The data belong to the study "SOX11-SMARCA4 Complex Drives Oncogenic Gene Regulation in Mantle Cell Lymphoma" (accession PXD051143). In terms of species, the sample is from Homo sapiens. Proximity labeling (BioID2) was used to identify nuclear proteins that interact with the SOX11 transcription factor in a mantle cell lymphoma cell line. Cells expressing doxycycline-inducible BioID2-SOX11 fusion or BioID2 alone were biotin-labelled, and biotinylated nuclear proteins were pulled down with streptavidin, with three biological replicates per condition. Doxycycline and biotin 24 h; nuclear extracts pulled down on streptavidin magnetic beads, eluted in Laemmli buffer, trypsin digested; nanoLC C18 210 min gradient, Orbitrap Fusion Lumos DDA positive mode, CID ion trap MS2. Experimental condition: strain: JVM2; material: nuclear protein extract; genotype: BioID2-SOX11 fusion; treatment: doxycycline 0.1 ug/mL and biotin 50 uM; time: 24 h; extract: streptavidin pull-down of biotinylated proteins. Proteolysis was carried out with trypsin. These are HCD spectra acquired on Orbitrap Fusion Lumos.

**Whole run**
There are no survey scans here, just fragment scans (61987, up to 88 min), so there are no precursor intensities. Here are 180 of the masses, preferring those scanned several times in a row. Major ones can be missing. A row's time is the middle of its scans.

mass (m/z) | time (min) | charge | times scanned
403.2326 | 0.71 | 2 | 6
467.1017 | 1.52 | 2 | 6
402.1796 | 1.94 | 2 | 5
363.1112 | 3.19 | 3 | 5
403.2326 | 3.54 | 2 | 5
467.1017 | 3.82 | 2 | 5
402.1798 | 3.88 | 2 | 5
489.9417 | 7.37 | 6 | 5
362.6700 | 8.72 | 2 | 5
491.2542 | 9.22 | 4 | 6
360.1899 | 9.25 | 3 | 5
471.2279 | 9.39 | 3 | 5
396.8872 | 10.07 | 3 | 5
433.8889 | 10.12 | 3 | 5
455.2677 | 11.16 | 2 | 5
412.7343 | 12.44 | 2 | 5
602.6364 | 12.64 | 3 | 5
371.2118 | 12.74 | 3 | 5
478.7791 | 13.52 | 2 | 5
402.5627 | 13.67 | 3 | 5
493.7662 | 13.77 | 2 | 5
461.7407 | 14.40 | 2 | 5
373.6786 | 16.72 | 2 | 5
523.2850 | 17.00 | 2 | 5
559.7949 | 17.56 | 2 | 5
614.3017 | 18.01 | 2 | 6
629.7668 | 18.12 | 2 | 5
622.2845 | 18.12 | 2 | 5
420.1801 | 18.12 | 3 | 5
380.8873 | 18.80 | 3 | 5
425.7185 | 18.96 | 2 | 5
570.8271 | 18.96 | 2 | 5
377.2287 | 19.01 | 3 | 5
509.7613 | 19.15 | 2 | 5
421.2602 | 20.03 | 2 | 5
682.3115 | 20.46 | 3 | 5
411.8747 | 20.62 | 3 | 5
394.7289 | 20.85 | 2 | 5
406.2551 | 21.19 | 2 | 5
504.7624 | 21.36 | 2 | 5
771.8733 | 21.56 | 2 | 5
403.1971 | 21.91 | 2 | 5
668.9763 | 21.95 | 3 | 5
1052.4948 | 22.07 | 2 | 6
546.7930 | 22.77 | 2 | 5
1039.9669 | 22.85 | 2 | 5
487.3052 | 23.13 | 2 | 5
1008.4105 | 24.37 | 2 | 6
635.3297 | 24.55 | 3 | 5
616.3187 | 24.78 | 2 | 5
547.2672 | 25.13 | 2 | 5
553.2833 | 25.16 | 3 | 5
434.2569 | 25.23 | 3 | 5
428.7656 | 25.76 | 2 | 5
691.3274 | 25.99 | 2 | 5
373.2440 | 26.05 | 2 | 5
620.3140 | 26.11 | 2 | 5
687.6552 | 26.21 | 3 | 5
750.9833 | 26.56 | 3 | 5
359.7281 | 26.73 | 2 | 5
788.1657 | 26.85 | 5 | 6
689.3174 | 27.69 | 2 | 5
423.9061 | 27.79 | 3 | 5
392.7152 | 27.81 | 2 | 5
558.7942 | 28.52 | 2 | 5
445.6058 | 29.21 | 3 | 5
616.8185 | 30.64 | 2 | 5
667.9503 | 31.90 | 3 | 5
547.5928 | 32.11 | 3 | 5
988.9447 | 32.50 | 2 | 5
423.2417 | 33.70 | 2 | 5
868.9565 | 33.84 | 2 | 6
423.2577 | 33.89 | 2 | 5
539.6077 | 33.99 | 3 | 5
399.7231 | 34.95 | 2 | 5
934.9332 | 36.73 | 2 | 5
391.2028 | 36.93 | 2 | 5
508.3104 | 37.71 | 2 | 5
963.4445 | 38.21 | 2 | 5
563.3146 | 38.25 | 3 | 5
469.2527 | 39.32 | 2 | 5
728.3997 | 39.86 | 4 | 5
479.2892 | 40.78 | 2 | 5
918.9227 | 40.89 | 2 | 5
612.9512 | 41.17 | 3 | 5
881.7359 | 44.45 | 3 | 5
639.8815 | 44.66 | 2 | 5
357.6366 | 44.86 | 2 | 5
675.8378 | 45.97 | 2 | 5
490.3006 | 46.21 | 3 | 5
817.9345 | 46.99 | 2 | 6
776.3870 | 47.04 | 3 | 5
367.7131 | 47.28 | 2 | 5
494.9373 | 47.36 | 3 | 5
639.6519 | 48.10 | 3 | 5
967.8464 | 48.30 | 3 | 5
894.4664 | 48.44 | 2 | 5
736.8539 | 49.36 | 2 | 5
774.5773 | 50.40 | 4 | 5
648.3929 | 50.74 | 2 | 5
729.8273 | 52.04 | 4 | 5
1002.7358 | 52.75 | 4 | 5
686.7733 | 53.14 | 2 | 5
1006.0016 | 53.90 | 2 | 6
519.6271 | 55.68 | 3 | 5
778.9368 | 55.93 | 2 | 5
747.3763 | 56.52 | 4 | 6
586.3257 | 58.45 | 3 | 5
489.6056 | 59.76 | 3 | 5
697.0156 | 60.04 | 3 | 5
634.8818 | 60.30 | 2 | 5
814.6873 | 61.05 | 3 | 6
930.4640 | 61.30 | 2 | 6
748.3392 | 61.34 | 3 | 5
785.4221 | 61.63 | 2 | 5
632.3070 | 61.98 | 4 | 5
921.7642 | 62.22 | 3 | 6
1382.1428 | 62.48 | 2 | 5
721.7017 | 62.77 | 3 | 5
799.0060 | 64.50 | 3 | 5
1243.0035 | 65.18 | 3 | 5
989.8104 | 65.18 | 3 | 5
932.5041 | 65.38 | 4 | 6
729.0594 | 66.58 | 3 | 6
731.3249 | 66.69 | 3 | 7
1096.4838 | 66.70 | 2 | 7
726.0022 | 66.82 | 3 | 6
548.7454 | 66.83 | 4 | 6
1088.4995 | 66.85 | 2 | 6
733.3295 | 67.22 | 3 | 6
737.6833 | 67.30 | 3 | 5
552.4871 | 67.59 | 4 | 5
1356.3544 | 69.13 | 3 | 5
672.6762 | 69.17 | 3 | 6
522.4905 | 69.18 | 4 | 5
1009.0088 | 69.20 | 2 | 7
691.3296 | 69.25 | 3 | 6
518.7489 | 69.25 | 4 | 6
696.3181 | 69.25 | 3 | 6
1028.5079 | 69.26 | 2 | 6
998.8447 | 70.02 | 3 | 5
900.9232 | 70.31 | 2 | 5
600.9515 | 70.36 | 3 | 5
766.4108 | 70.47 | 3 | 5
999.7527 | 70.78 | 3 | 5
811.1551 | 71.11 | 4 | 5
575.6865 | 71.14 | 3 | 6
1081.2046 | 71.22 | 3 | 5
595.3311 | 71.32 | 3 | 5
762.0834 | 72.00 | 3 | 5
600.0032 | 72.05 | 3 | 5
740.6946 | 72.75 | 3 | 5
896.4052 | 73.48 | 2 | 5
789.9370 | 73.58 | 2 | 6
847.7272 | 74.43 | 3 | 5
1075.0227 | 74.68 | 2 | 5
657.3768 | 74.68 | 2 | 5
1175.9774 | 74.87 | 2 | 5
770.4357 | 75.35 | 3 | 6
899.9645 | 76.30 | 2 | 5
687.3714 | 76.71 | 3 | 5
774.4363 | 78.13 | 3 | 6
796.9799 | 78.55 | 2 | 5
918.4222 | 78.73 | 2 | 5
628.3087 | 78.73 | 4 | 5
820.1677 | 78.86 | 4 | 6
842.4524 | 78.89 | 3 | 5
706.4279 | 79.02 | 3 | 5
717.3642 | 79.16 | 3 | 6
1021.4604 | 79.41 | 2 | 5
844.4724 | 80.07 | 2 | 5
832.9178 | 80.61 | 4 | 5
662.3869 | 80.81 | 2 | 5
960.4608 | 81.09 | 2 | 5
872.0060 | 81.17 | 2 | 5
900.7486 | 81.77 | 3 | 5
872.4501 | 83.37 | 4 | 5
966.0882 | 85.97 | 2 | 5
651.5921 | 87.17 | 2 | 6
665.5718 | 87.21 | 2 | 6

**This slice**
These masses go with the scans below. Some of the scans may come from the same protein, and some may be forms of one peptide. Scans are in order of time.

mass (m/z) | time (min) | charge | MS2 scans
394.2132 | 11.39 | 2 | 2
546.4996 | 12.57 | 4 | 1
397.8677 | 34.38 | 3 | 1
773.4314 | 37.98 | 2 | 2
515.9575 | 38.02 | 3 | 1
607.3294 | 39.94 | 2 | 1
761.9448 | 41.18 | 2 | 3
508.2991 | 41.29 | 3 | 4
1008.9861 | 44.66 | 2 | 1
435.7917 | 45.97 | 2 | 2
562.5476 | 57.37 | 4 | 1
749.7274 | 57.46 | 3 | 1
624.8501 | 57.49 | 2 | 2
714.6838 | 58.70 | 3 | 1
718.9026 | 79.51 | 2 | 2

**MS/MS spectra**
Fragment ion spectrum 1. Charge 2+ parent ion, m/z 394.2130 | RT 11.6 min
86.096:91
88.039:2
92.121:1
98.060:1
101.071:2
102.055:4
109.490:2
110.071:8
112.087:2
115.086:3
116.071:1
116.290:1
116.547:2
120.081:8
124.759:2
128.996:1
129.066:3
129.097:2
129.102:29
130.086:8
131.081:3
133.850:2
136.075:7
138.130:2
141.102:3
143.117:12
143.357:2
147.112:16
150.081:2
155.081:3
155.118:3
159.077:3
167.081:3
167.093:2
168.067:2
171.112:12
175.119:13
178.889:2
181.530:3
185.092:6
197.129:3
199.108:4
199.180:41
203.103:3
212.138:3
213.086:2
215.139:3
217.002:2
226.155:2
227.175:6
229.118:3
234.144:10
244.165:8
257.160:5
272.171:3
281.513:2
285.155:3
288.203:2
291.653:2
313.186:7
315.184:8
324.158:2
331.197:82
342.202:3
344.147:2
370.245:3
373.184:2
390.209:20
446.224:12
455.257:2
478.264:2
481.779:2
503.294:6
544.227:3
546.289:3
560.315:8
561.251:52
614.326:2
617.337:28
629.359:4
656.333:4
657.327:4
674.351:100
Candidate peptides: {"LLDDPSK": 0.99}
Interpreted peaks:
y1 147.112
y2 234.144
y3 331.197
y4 446.224
y5 561.251
b2 227.175
b3 342.202
y1-H2O 129.102
y1-NH3 130.086
y3-H2O 313.186
y5-NH3 544.227
a2 199.180
int(PS-H2O) 167.081
int(PS) 185.092
int(DP) 213.086
int(LD) 229.118
int(LDD) 344.147
imm. L/I 86.096
imm. D 88.039

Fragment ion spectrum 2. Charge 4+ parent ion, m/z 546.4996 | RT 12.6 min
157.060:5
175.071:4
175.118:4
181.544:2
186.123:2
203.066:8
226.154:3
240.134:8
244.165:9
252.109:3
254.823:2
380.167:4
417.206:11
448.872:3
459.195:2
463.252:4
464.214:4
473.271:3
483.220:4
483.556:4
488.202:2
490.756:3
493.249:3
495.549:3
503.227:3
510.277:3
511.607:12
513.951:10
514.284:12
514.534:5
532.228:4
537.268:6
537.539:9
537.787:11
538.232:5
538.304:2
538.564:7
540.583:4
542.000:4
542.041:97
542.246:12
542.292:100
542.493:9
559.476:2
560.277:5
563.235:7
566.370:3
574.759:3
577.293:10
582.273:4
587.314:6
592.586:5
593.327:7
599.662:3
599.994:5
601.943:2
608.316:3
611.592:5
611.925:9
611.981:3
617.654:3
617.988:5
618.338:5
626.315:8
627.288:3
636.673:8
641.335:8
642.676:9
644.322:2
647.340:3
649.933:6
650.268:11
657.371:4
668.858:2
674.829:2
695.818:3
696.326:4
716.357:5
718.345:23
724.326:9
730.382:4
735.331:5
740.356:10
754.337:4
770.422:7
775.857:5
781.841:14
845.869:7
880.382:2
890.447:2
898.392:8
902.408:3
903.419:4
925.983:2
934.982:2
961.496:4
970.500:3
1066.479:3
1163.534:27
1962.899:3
Candidate peptides: {"HNQLQDGHEREYINC[Carbamidomethyl]NR": 0.90}
Interpreted peaks:
y1 175.118
y4 563.235
y9^2+ 627.288
y10^2+ 695.818
y10^3+ 464.214
y11^2+ 724.326
y11^3+ 483.220
y12^2+ 781.841
y13^2+ 845.869
y14^2+ 902.408
y14^3+ 601.943
b2 252.109
b3 380.167
b4 493.249
b11^3+ 448.872
b12^2+ 754.337
b12^3+ 503.227
prec-H2O^4+ 542.000
prec-NH3^4+ 542.246
y11^3+ M+1 483.556
prec-NH3^4+ M+1 542.493
y10^2+ M+1 696.326
Further peaks fit a co-eluting peptide: SDSGKPYYYNSQTK/3 at m/z 546.59, with b2 203.066, y4 463.252, y5 577.293, b7 735.331, y6 740.356, b8 898.392, y7 903.419, y8 1066.479, y9 1163.534

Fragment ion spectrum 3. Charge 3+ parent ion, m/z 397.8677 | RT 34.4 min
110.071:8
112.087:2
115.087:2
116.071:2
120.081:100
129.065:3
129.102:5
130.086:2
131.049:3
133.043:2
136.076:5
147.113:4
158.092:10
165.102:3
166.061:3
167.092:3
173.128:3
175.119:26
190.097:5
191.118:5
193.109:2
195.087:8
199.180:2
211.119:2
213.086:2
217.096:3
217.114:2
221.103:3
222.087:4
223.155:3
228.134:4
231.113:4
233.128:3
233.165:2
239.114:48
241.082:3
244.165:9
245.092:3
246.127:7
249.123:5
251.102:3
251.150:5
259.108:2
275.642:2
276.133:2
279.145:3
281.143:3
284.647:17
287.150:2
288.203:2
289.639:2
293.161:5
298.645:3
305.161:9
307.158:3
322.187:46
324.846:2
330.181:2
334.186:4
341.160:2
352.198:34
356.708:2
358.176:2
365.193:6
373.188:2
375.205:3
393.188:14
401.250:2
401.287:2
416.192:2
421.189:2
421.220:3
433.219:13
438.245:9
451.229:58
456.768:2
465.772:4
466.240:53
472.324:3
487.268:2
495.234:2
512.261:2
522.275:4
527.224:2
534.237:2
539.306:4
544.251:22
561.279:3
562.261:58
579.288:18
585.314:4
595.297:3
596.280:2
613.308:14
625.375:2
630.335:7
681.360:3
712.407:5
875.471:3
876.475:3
Candidate peptides: {"THLNFQEFR": 0.99}
Interpreted peaks:
y1 175.119
y2 322.187
y3 451.229
y4 579.288
b2 239.114
b3 352.198
b4 466.240
b5 613.308
b5^2+ 307.158
y1-NH3 158.092
y2-NH3 305.161
y3-H2O 433.219
y3-H2O^2+ 217.114
y4-H2O 561.279
y4-NH3 562.261
y4-H2O^2+ 281.143
b2-H2O 221.103
b3-H2O 334.186
b5-H2O 595.297
b5-NH3 596.280
b5-NH3^2+ 298.645
a2 211.119
a4 438.245
a5 585.314
int(HL-CO) 223.155
int(LN) 228.134
int(HL) 251.150
int(FQ) 276.133
int(HLN) 365.193
int(LNF) 375.205
int(HLNF) 512.261
imm. H 110.071
imm. R-NH3 112.087
imm. F 120.081

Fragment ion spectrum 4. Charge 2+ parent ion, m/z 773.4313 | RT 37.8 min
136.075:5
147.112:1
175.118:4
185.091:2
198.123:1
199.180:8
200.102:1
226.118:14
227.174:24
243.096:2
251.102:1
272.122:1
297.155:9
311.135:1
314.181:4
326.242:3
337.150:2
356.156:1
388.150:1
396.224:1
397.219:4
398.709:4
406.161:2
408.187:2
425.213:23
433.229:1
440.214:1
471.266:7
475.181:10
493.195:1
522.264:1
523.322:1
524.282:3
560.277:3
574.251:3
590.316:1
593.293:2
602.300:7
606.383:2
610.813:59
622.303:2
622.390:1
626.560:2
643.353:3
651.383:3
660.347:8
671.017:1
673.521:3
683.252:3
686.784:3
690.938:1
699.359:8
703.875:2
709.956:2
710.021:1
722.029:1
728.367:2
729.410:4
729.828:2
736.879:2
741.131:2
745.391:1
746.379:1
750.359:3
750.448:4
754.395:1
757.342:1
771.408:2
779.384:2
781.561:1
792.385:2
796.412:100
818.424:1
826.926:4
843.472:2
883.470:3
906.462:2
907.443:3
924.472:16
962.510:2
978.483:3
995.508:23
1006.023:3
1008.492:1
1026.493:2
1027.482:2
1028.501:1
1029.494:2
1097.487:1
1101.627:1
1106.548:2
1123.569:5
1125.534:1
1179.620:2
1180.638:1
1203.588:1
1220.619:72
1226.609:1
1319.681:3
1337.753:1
Candidate peptides: {"LLVPQAQPPMPAQR": 0.99}
Interpreted peaks:
y1 175.118
y4 471.266
y5 602.300
y6 699.359
y7 796.412
y7^2+ 398.709
y8 924.472
y9 995.508
y10 1123.569
y11 1220.619
y11^2+ 610.813
y12 1319.681
y12^2+ 660.347
b2 227.174
b3 326.242
b6 622.390
b7 750.448
y7-NH3 779.384
y8-NH3 907.443
y9-NH3 978.483
y10-NH3 1106.548
y11-NH3 1203.588
a2 199.180
int(PQ-CO) 198.123
int(QA) 200.102
int(PQ) 226.118
int(PQA) 297.155
int(VPQA) 396.224
int(PQAQ) 425.213
int(PQAQP) 522.264
int(PPMPAQ) 622.303

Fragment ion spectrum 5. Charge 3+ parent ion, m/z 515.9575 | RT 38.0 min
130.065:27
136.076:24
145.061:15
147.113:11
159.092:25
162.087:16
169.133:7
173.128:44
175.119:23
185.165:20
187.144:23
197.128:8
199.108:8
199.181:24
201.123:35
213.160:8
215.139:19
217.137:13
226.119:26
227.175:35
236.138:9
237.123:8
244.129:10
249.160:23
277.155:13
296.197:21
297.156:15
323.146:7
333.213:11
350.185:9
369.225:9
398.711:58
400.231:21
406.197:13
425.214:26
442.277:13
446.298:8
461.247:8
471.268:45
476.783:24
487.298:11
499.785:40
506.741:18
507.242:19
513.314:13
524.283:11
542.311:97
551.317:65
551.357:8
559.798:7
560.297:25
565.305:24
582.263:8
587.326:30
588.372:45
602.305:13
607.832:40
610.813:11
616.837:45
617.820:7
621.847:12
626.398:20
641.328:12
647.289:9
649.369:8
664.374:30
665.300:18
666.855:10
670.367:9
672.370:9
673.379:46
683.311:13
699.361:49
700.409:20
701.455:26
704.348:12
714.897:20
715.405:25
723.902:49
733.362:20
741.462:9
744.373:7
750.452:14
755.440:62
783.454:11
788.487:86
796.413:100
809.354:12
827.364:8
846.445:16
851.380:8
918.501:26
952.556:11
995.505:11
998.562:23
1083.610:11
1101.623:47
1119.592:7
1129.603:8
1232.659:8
Same neutral mass as scan 4, in a different charge state and at about the same time. Recurring here: that scan's y1, y4, y5, y6, y7, y7^2+, y9 and y11^2+.
Candidate peptides: {"LLVPQAQPPMPAQR": 0.99}
Interpreted peaks:
y1 175.119
y4 471.268
y4^2+ 236.138
y5 602.305
y6 699.361
y6^2+ 350.185
y7 796.413
y7^2+ 398.711
y9 995.505
y11^2+ 610.813
b2 227.175
b5 551.357
b7 750.452
a2 199.181
Further peaks fit a co-eluting peptide: IYEILPQR/2 at m/z 516.30, with b2 277.155, y3 400.231, b3 406.197, y4 513.314, y5 626.398, y6 755.440, y7 918.501

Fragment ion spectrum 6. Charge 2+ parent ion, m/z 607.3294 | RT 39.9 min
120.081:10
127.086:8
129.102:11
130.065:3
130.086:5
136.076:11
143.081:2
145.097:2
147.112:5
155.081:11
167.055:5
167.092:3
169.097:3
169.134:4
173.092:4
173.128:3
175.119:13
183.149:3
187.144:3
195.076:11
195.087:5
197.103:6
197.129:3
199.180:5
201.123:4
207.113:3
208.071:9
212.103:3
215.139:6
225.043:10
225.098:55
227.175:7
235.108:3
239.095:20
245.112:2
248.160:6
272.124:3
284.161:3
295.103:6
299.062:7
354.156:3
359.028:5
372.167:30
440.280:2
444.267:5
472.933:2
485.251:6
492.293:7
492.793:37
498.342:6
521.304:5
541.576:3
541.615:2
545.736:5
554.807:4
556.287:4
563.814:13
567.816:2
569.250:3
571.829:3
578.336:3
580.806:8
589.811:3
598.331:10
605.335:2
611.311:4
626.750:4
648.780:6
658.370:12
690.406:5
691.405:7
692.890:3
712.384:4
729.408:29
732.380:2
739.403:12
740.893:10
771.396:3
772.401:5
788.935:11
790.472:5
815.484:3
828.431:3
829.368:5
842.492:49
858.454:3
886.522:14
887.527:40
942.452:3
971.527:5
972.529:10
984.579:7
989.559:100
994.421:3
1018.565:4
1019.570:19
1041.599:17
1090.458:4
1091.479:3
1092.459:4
Candidate peptides: {"SHFLAC[Carbamidomethyl]PLLR": 0.99}
Interpreted peaks:
y1 175.119
y4 498.342
y5 658.370
y6 729.408
y7 842.492
y8 989.559
y9^2+ 563.814
b2 225.098
b3 372.167
b4 485.251
b5 556.287
y6-NH3 712.384
y8-NH3 972.529
b3-H2O 354.156
a2 197.103
int(LL-CO) 199.180
int(LL) 227.175
imm. F 120.081

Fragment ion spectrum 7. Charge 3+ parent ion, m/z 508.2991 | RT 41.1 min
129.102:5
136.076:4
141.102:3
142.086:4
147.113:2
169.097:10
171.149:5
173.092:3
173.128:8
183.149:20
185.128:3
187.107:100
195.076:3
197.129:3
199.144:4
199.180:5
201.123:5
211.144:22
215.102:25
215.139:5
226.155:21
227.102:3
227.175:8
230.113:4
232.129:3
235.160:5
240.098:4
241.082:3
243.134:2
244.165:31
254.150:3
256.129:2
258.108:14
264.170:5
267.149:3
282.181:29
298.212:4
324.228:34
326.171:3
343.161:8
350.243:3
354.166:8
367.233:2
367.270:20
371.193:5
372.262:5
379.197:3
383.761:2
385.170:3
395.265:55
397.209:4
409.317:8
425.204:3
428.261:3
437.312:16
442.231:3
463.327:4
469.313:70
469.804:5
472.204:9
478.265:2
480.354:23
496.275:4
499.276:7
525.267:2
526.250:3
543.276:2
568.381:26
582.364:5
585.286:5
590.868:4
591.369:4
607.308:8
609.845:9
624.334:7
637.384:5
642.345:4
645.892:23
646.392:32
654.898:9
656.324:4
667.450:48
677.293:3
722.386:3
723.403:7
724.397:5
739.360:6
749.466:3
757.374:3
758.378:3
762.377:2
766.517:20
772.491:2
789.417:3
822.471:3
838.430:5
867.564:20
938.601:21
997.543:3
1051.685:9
Candidate peptides: {"DVQEIATVVVPKPK": 0.99}
Interpreted peaks:
y1 147.113
y2 244.165
y3 372.262
y4 469.313
y4^2+ 235.160
y5 568.381
y6 667.450
y7 766.517
y7^2+ 383.761
y8 867.564
y9 938.601
y9^2+ 469.804
y10 1051.685
y11^2+ 590.868
y12^2+ 654.898
b2 215.102
b3 343.161
b4 472.204
b5 585.286
b6 656.324
b7 757.374
y1-H2O 129.102
y2-H2O 226.155
y12-H2O^2+ 645.892
b7-H2O 739.360
b8-H2O 838.430
a2 187.107
int(VV-CO) 171.149
int(AT) 173.092
int(TV-CO) 173.128
int(IA) 185.128
int(VP) 197.129
int(VV) 199.144
int(TV) 201.123
int(EI-CO) 215.139
int(QE-CO) 230.113
int(QE-H2O) 240.098
int(EI) 243.134
int(QE) 258.108
int(VVV) 298.212
int(QEI) 371.193
int(VVVP) 395.265
int(QEIA) 442.231
y11^2+ M+1 591.369
y12-H2O^2+ M+1 646.392

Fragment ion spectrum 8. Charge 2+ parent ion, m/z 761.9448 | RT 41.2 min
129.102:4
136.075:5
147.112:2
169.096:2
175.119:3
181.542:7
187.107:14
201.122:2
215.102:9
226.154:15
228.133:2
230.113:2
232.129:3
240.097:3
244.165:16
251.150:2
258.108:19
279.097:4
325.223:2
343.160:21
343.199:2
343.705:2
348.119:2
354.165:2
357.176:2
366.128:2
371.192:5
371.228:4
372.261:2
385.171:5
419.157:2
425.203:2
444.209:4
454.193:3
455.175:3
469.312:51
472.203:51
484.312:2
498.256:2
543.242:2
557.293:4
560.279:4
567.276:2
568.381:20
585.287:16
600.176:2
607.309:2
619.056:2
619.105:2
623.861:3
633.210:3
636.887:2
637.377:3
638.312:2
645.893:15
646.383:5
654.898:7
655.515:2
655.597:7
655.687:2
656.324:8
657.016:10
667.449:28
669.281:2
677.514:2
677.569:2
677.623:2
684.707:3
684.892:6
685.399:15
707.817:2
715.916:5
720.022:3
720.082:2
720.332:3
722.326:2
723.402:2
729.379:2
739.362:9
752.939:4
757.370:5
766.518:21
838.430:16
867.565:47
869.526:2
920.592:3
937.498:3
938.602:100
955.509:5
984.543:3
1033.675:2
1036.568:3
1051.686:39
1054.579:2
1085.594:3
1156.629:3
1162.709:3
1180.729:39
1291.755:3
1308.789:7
Same neutral mass as scan 7, in a different charge state and at about the same time. Recurring here: that scan's y4, y5, y6, y7, y8, y9, y10 and y12^2+.
Candidate peptides: {"DVQEIATVVVPKPK": 0.99}
Interpreted peaks:
y1 147.112
y2 244.165
y3 372.261
y4 469.312
y5 568.381
y6 667.449
y7 766.518
y8 867.565
y9 938.602
y10 1051.686
y11 1180.729
y12 1308.789
y12^2+ 654.898
b2 215.102
b3 343.160
b4 472.203
b5 585.287
b6 656.324
b7 757.370
b9 955.509
b10 1054.579
y1-H2O 129.102
y2-H2O 226.154
y9-H2O 920.592
y10-H2O 1033.675
y11-H2O 1162.709
y12-NH3 1291.755
y12-H2O^2+ 645.893
y12-NH3^2+ 646.383
b4-H2O 454.193
b4-NH3 455.175
b5-H2O 567.276
b6-H2O 638.312
b7-H2O 739.362
b8-H2O 838.430
b9-H2O 937.498
b10-H2O 1036.568
a2 187.107
a4 444.209
a5 557.293
a7 729.379
prec-H2O^2+ 752.939
int(TV) 201.122
int(VQ) 228.133
int(QE-CO) 230.113
int(QE-H2O) 240.097
int(QE) 258.108
int(VPK) 325.223
int(VQE) 357.176
int(QEI) 371.192
int(ATVV) 371.228

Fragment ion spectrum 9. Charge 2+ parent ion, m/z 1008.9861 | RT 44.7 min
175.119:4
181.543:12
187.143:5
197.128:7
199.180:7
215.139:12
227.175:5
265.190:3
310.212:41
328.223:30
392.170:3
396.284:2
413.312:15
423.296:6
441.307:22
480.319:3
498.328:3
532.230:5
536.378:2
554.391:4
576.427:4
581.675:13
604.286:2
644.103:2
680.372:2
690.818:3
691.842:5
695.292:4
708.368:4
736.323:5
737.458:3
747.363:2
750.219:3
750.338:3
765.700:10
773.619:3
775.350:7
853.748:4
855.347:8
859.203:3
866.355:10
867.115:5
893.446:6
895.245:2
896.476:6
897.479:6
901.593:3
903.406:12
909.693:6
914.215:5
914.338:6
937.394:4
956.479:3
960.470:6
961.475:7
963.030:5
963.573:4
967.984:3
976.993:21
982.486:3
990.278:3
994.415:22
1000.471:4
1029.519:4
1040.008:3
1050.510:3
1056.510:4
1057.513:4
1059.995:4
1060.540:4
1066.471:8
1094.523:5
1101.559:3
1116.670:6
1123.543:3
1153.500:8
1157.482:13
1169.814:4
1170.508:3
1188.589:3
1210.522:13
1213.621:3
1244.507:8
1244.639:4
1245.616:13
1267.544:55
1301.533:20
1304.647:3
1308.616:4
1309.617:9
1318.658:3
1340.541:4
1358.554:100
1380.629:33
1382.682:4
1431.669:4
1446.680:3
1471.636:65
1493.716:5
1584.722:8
Candidate peptides: {"TLLDQHGQYPIWM[Oxidation]NQR with an M+1 precursor": 0.80, "TLLDQHGQ[Deamidated]YPIWM[Oxidation]NQR": 0.05}
Interpreted peaks, taking the likeliest candidate:
y1 175.119
y5 750.338
y7 960.470
y8 1123.543
y10 1308.616
b2 215.139
b3 328.223
b6 708.368
b8 893.446
b9 1056.510
y7-CH4SO 896.476
b2-H2O 197.128
b3-H2O 310.212
a2 187.143
a6 680.372
y7-CH4SO M+1 897.479
y7 M+1 961.475
b9 M+1 1057.513
y10 M+1 1309.617

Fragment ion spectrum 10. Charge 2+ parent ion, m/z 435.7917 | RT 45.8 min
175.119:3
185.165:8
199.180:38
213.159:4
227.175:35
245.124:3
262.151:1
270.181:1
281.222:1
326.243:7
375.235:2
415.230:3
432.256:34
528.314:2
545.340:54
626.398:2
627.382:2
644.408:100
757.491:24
Candidate peptides: {"ILVIGLSR": 0.99}
Interpreted peaks:
y1 175.119
y2 262.151
y3 375.235
y4 432.256
y5 545.340
y6 644.408
y7 757.491
b2 227.175
b3 326.243
y2-NH3 245.124
y4-NH3 415.230
y5-NH3 528.314
y6-H2O 626.398
y6-NH3 627.382
a2 199.180
int(LV-CO) 185.165
int(LV) 213.159
int(VIG) 270.181

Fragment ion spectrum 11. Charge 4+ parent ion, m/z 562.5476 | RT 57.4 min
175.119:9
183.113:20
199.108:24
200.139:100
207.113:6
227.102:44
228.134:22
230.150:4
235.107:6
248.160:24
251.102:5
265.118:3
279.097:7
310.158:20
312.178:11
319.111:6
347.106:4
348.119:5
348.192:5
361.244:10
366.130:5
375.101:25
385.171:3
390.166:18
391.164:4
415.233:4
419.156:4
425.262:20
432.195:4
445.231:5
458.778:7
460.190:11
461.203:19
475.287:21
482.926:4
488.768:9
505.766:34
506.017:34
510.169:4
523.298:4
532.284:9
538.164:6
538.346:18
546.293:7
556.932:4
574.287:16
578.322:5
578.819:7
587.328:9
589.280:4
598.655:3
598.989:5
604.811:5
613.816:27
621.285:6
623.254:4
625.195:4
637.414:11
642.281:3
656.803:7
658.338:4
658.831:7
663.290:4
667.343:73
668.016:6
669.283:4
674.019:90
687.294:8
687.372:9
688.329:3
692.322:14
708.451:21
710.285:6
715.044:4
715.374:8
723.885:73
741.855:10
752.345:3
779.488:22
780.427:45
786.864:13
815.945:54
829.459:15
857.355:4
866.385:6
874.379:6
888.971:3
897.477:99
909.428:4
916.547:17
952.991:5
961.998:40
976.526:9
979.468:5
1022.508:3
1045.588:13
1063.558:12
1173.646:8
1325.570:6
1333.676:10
Candidate peptides: {"NLPEYALLC[Carbamidomethyl]QEHAAVLLHR": 0.99}
Interpreted peaks:
y1 175.119
y2 312.178
y3 425.262
y4 538.346
y5 637.414
y6 708.451
y7 779.488
y8 916.547
y8^2+ 458.778
y9 1045.588
y9^2+ 523.298
y10 1173.646
y10^2+ 587.328
y11 1333.676
y11^2+ 667.343
y11^3+ 445.231
y12^2+ 723.885
y12^3+ 482.926
y13^2+ 780.427
y14^2+ 815.945
y15^2+ 897.477
y15^3+ 598.655
y16^2+ 961.998
y17^3+ 674.019
y17^4+ 505.766
b2 228.134
b6 688.329
y10-H2O^2+ 578.322
y10-NH3^2+ 578.819
y11-H2O^2+ 658.338
y11-NH3^2+ 658.831
y12-NH3^2+ 715.374
y15-NH3^2+ 888.971
y16-H2O^2+ 952.991
a2 200.139
int(PE-CO) 199.108
int(YA-CO) 207.113
int(PE) 227.102
int(YA) 235.107
int(YAL) 348.192
int(PEY) 390.166
int(PEYA) 461.203
int(PEYAL) 574.287
int(PEYALL) 687.372
y17^4+ M+1 506.017
y15^3+ M+1 598.989

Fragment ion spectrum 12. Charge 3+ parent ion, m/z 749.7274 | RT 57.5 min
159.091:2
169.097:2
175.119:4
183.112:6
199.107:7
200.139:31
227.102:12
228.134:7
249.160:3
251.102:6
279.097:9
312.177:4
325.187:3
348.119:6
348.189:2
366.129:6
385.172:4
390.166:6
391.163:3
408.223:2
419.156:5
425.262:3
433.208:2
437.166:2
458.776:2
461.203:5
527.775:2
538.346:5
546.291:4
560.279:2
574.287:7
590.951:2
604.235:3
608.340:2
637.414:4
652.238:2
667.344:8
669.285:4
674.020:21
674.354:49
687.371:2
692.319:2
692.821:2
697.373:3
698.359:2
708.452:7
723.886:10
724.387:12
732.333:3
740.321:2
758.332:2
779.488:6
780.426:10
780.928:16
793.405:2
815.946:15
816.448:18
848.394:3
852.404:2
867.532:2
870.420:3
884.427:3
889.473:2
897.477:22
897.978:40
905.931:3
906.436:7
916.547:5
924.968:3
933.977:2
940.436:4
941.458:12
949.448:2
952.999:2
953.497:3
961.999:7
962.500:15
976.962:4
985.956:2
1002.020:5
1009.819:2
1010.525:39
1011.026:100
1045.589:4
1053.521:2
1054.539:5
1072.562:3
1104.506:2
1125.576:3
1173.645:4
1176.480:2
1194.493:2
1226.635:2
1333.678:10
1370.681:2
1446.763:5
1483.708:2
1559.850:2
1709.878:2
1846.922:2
The same neutral mass as scan 11, at another charge and at about the same time. Recurring here: scan 11's y11, y11^2+, y12^2+, y13^2+, y14^2+, y15^2+, y16^2+ and y17^3+.
Candidate peptides: {"NLPEYALLC[Carbamidomethyl]QEHAAVLLHR": 0.99}
Interpreted peaks:
y1 175.119
y2 312.177
y3 425.262
y4 538.346
y5 637.414
y6 708.452
y7 779.488
y8 916.547
y8^2+ 458.776
y9 1045.589
y10 1173.645
y11 1333.678
y11^2+ 667.344
y12 1446.763
y12^2+ 723.886
y13 1559.850
y13^2+ 780.426
y14^2+ 815.946
y15^2+ 897.477
y16^2+ 961.999
y17^2+ 1010.525
y17^3+ 674.020
b2 228.134
b3 325.187
y16-H2O^2+ 952.999
y17-NH3^2+ 1002.020
a2 200.139
int(YAL) 348.189
int(PEY) 390.166
int(PEYA) 461.203
int(PEYAL) 574.287
int(PEYALL) 687.371
y17^3+ M+1 674.354
y12^2+ M+1 724.387
y13^2+ M+1 780.928
y14^2+ M+1 816.448
y15^2+ M+1 897.978
y16-H2O^2+ M+1 953.497
y16^2+ M+1 962.500

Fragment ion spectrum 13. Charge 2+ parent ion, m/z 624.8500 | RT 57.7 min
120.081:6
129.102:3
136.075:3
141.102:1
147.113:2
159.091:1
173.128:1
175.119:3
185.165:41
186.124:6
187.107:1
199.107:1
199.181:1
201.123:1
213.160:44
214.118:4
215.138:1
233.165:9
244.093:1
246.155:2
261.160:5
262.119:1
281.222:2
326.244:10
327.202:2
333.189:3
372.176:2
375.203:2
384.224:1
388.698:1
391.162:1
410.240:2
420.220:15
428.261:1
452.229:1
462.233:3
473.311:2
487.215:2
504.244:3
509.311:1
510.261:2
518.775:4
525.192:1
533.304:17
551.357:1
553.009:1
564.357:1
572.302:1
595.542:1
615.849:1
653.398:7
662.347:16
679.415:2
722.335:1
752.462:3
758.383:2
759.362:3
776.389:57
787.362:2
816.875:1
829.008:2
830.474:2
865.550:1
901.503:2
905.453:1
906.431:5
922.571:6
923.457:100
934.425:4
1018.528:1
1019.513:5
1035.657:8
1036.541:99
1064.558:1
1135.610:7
Candidate peptides: {"LVIFNELSSAR": 0.99}
Interpreted peaks:
y1 175.119
y2 246.155
y3 333.189
y4 420.220
y5 533.304
y6 662.347
y7 776.389
y7^2+ 388.698
y8 923.457
y8^2+ 462.233
y9 1036.541
y9^2+ 518.775
y10 1135.610
b2 213.160
b3 326.244
b4 473.311
y7-H2O 758.383
y7-NH3 759.362
y8-H2O 905.453
y8-NH3 906.431
y9-H2O 1018.528
y9-NH3 1019.513
y9-NH3^2+ 510.261
a2 185.165
prec-H2O^2+ 615.849
int(LS-CO) 173.128
int(LS) 201.123
int(IF-CO) 233.165
int(NE) 244.093
int(IF) 261.160
int(FN) 262.119
int(IFN) 375.203
int(FNE) 391.162
int(IFNE) 504.244
imm. F 120.081
Further peaks fit a co-eluting peptide: NVLGLVPQALPK/2 at m/z 624.89, with y1 147.113, b2 214.118, b3 327.202, b4 384.224, y6 653.398, y7 752.462, y8 865.550, y9 922.571, y10 1035.657

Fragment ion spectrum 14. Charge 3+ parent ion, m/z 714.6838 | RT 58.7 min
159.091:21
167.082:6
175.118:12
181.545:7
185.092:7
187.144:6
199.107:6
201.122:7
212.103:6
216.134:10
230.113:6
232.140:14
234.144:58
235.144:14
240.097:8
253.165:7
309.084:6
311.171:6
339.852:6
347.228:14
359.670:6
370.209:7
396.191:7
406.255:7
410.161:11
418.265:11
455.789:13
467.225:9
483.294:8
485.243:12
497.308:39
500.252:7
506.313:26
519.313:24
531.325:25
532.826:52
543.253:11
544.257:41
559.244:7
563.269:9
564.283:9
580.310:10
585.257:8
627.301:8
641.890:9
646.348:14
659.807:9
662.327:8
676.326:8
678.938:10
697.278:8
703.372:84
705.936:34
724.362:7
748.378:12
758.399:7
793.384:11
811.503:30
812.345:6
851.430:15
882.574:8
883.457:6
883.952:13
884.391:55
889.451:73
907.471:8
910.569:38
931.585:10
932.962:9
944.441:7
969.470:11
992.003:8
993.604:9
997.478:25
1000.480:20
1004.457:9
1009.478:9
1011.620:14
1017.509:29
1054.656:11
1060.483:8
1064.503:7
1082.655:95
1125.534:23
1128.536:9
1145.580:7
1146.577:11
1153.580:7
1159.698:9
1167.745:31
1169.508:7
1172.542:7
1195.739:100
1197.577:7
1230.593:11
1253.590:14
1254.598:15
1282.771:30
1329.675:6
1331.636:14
Candidate peptides: {"VTEHLSGC[Carbamidomethyl]IQQWGDSVLGR": 0.99}
Interpreted peaks:
y1 175.118
y2 232.140
y5 531.325
y6 646.348
y7 703.372
y8 889.451
y9 1017.509
b2 201.122
b4 467.225
b5 580.310
b7 724.362
b8 884.391
b9 997.478
b10 1125.534
b10^2+ 563.269
b11 1253.590
b11^2+ 627.301
y9-NH3 1000.480
y9-H2O^2+ 500.252
y10-NH3 1128.536
y10-H2O^2+ 564.283
int(IQQ) 370.209
imm. W 159.091
b11 M+1 1254.598
Further peaks fit a co-eluting peptide: IRVESLLVTAISK/2 at m/z 714.94, with y2 234.144, y3 347.228, y4 418.265, y5 519.313, b7 811.503, b8 910.569, y9 931.585, b9 1011.620, b10 1082.655, y11 1159.698, b11 1195.739, b12 1282.771

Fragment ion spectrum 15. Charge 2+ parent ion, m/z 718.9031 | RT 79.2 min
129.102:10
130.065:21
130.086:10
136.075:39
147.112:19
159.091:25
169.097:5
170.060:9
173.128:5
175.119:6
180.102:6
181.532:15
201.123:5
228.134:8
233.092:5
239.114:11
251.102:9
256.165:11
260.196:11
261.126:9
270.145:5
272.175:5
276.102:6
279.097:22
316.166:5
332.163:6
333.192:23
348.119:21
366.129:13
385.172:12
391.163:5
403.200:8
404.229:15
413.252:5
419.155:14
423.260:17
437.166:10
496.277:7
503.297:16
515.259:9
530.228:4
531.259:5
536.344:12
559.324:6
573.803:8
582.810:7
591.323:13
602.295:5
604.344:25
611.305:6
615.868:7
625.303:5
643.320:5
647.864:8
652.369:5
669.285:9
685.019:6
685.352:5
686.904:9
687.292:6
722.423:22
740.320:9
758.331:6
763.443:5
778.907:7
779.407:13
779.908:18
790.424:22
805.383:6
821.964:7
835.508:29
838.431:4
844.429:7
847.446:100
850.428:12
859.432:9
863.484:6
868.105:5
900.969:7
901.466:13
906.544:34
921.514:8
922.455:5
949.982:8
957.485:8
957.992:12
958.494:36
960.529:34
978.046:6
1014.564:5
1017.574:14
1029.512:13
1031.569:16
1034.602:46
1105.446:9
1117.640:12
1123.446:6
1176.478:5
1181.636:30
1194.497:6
Candidate peptides: {"AAIM[Oxidation]QALWLYIK": 0.99}
Interpreted peaks:
y1 147.112
y2 260.196
y3 423.260
y4 536.344
y5 722.423
y6 835.508
y7 906.544
y8 1034.602
y9 1181.636
y9^2+ 591.323
y10^2+ 647.864
b3 256.165
b4 403.200
b5 531.259
b6 602.295
b8 901.466
y1-H2O 129.102
y1-NH3 130.086
y8-NH3 1017.574
y9-CH4SO 1117.640
y9-CH4SO^2+ 559.324
y9-NH3^2+ 582.810
y10-CH4SO^2+ 615.868
prec-CH4SO^2+ 686.904
int(AIM[Oxidation]) 332.163
int(LWL) 413.252
imm. Y 136.075
imm. W 159.091
Further peaks fit a co-eluting peptide: YDSAPATDGSGTALGWTVAWK/3 at m/z 718.67, with b2 279.097, y2 333.192, b3 366.129, y3 404.229, b4 437.166, y4 503.297, y5 604.344, y6 790.424, y7 847.446, y8 960.529, y9 1031.569, b12 1123.446, b13 1194.497

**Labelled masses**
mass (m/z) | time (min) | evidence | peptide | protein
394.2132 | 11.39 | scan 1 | LLDDPSK | SMARCD2 (or a close relative)
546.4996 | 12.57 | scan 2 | HNQLQDGHEREYINC[Carbamidomethyl]NR | SMARCD2
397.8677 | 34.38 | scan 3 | THLNFQEFR | INTS1
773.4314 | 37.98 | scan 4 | LLVPQAQPPMPAQR | SMARCD2
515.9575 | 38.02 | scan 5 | LLVPQAQPPMPAQR | SMARCD2
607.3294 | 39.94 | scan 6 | SHFLAC[Carbamidomethyl]PLLR | INTS1
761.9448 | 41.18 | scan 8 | DVQEIATVVVPKPK | LLPH
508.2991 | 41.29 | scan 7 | DVQEIATVVVPKPK | LLPH
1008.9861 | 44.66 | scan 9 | TLLDQHGQYPIWM[Oxidation]NQR with an M+1 precursor (uncertain) | LLPH
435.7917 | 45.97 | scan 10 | ILVIGLSR | INTS1
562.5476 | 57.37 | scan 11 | NLPEYALLC[Carbamidomethyl]QEHAAVLLHR | INTS1
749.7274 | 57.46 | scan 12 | NLPEYALLC[Carbamidomethyl]QEHAAVLLHR | INTS1
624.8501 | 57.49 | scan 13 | LVIFNELSSAR | INTS1
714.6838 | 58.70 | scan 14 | VTEHLSGC[Carbamidomethyl]IQQWGDSVLGR | INTS1
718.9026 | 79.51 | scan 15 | AAIM[Oxidation]QALWLYIK | SMARCD2

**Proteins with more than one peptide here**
- Scans 1, 2, 4, 5 and 15: 4 peptides of SWI/SNF-related matrix-associated actin-dependent regulator of chromatin subfamily D member 2 (SMARCD2, Q92925). These scans cover residues 119-132, 238-244 and 329-357 of its 531 residues. 1 of the peptides could also come from a close relative.
- Scans 3, 6, 10, 11, 12, 13 and 14: 6 peptides of Integrator complex subunit 1 (INTS1, Q8N201). These scans cover residues 444-454, 656-663, 1428-1437, 1779-1797, 1892-1900 and 2143-2161 of its 2190 residues.
- Scans 7, 8 and 9: 2 peptides of Protein LLP homolog (LLPH, Q9BRT6). These scans cover residues 43-56 and 85-100 of its 129 residues.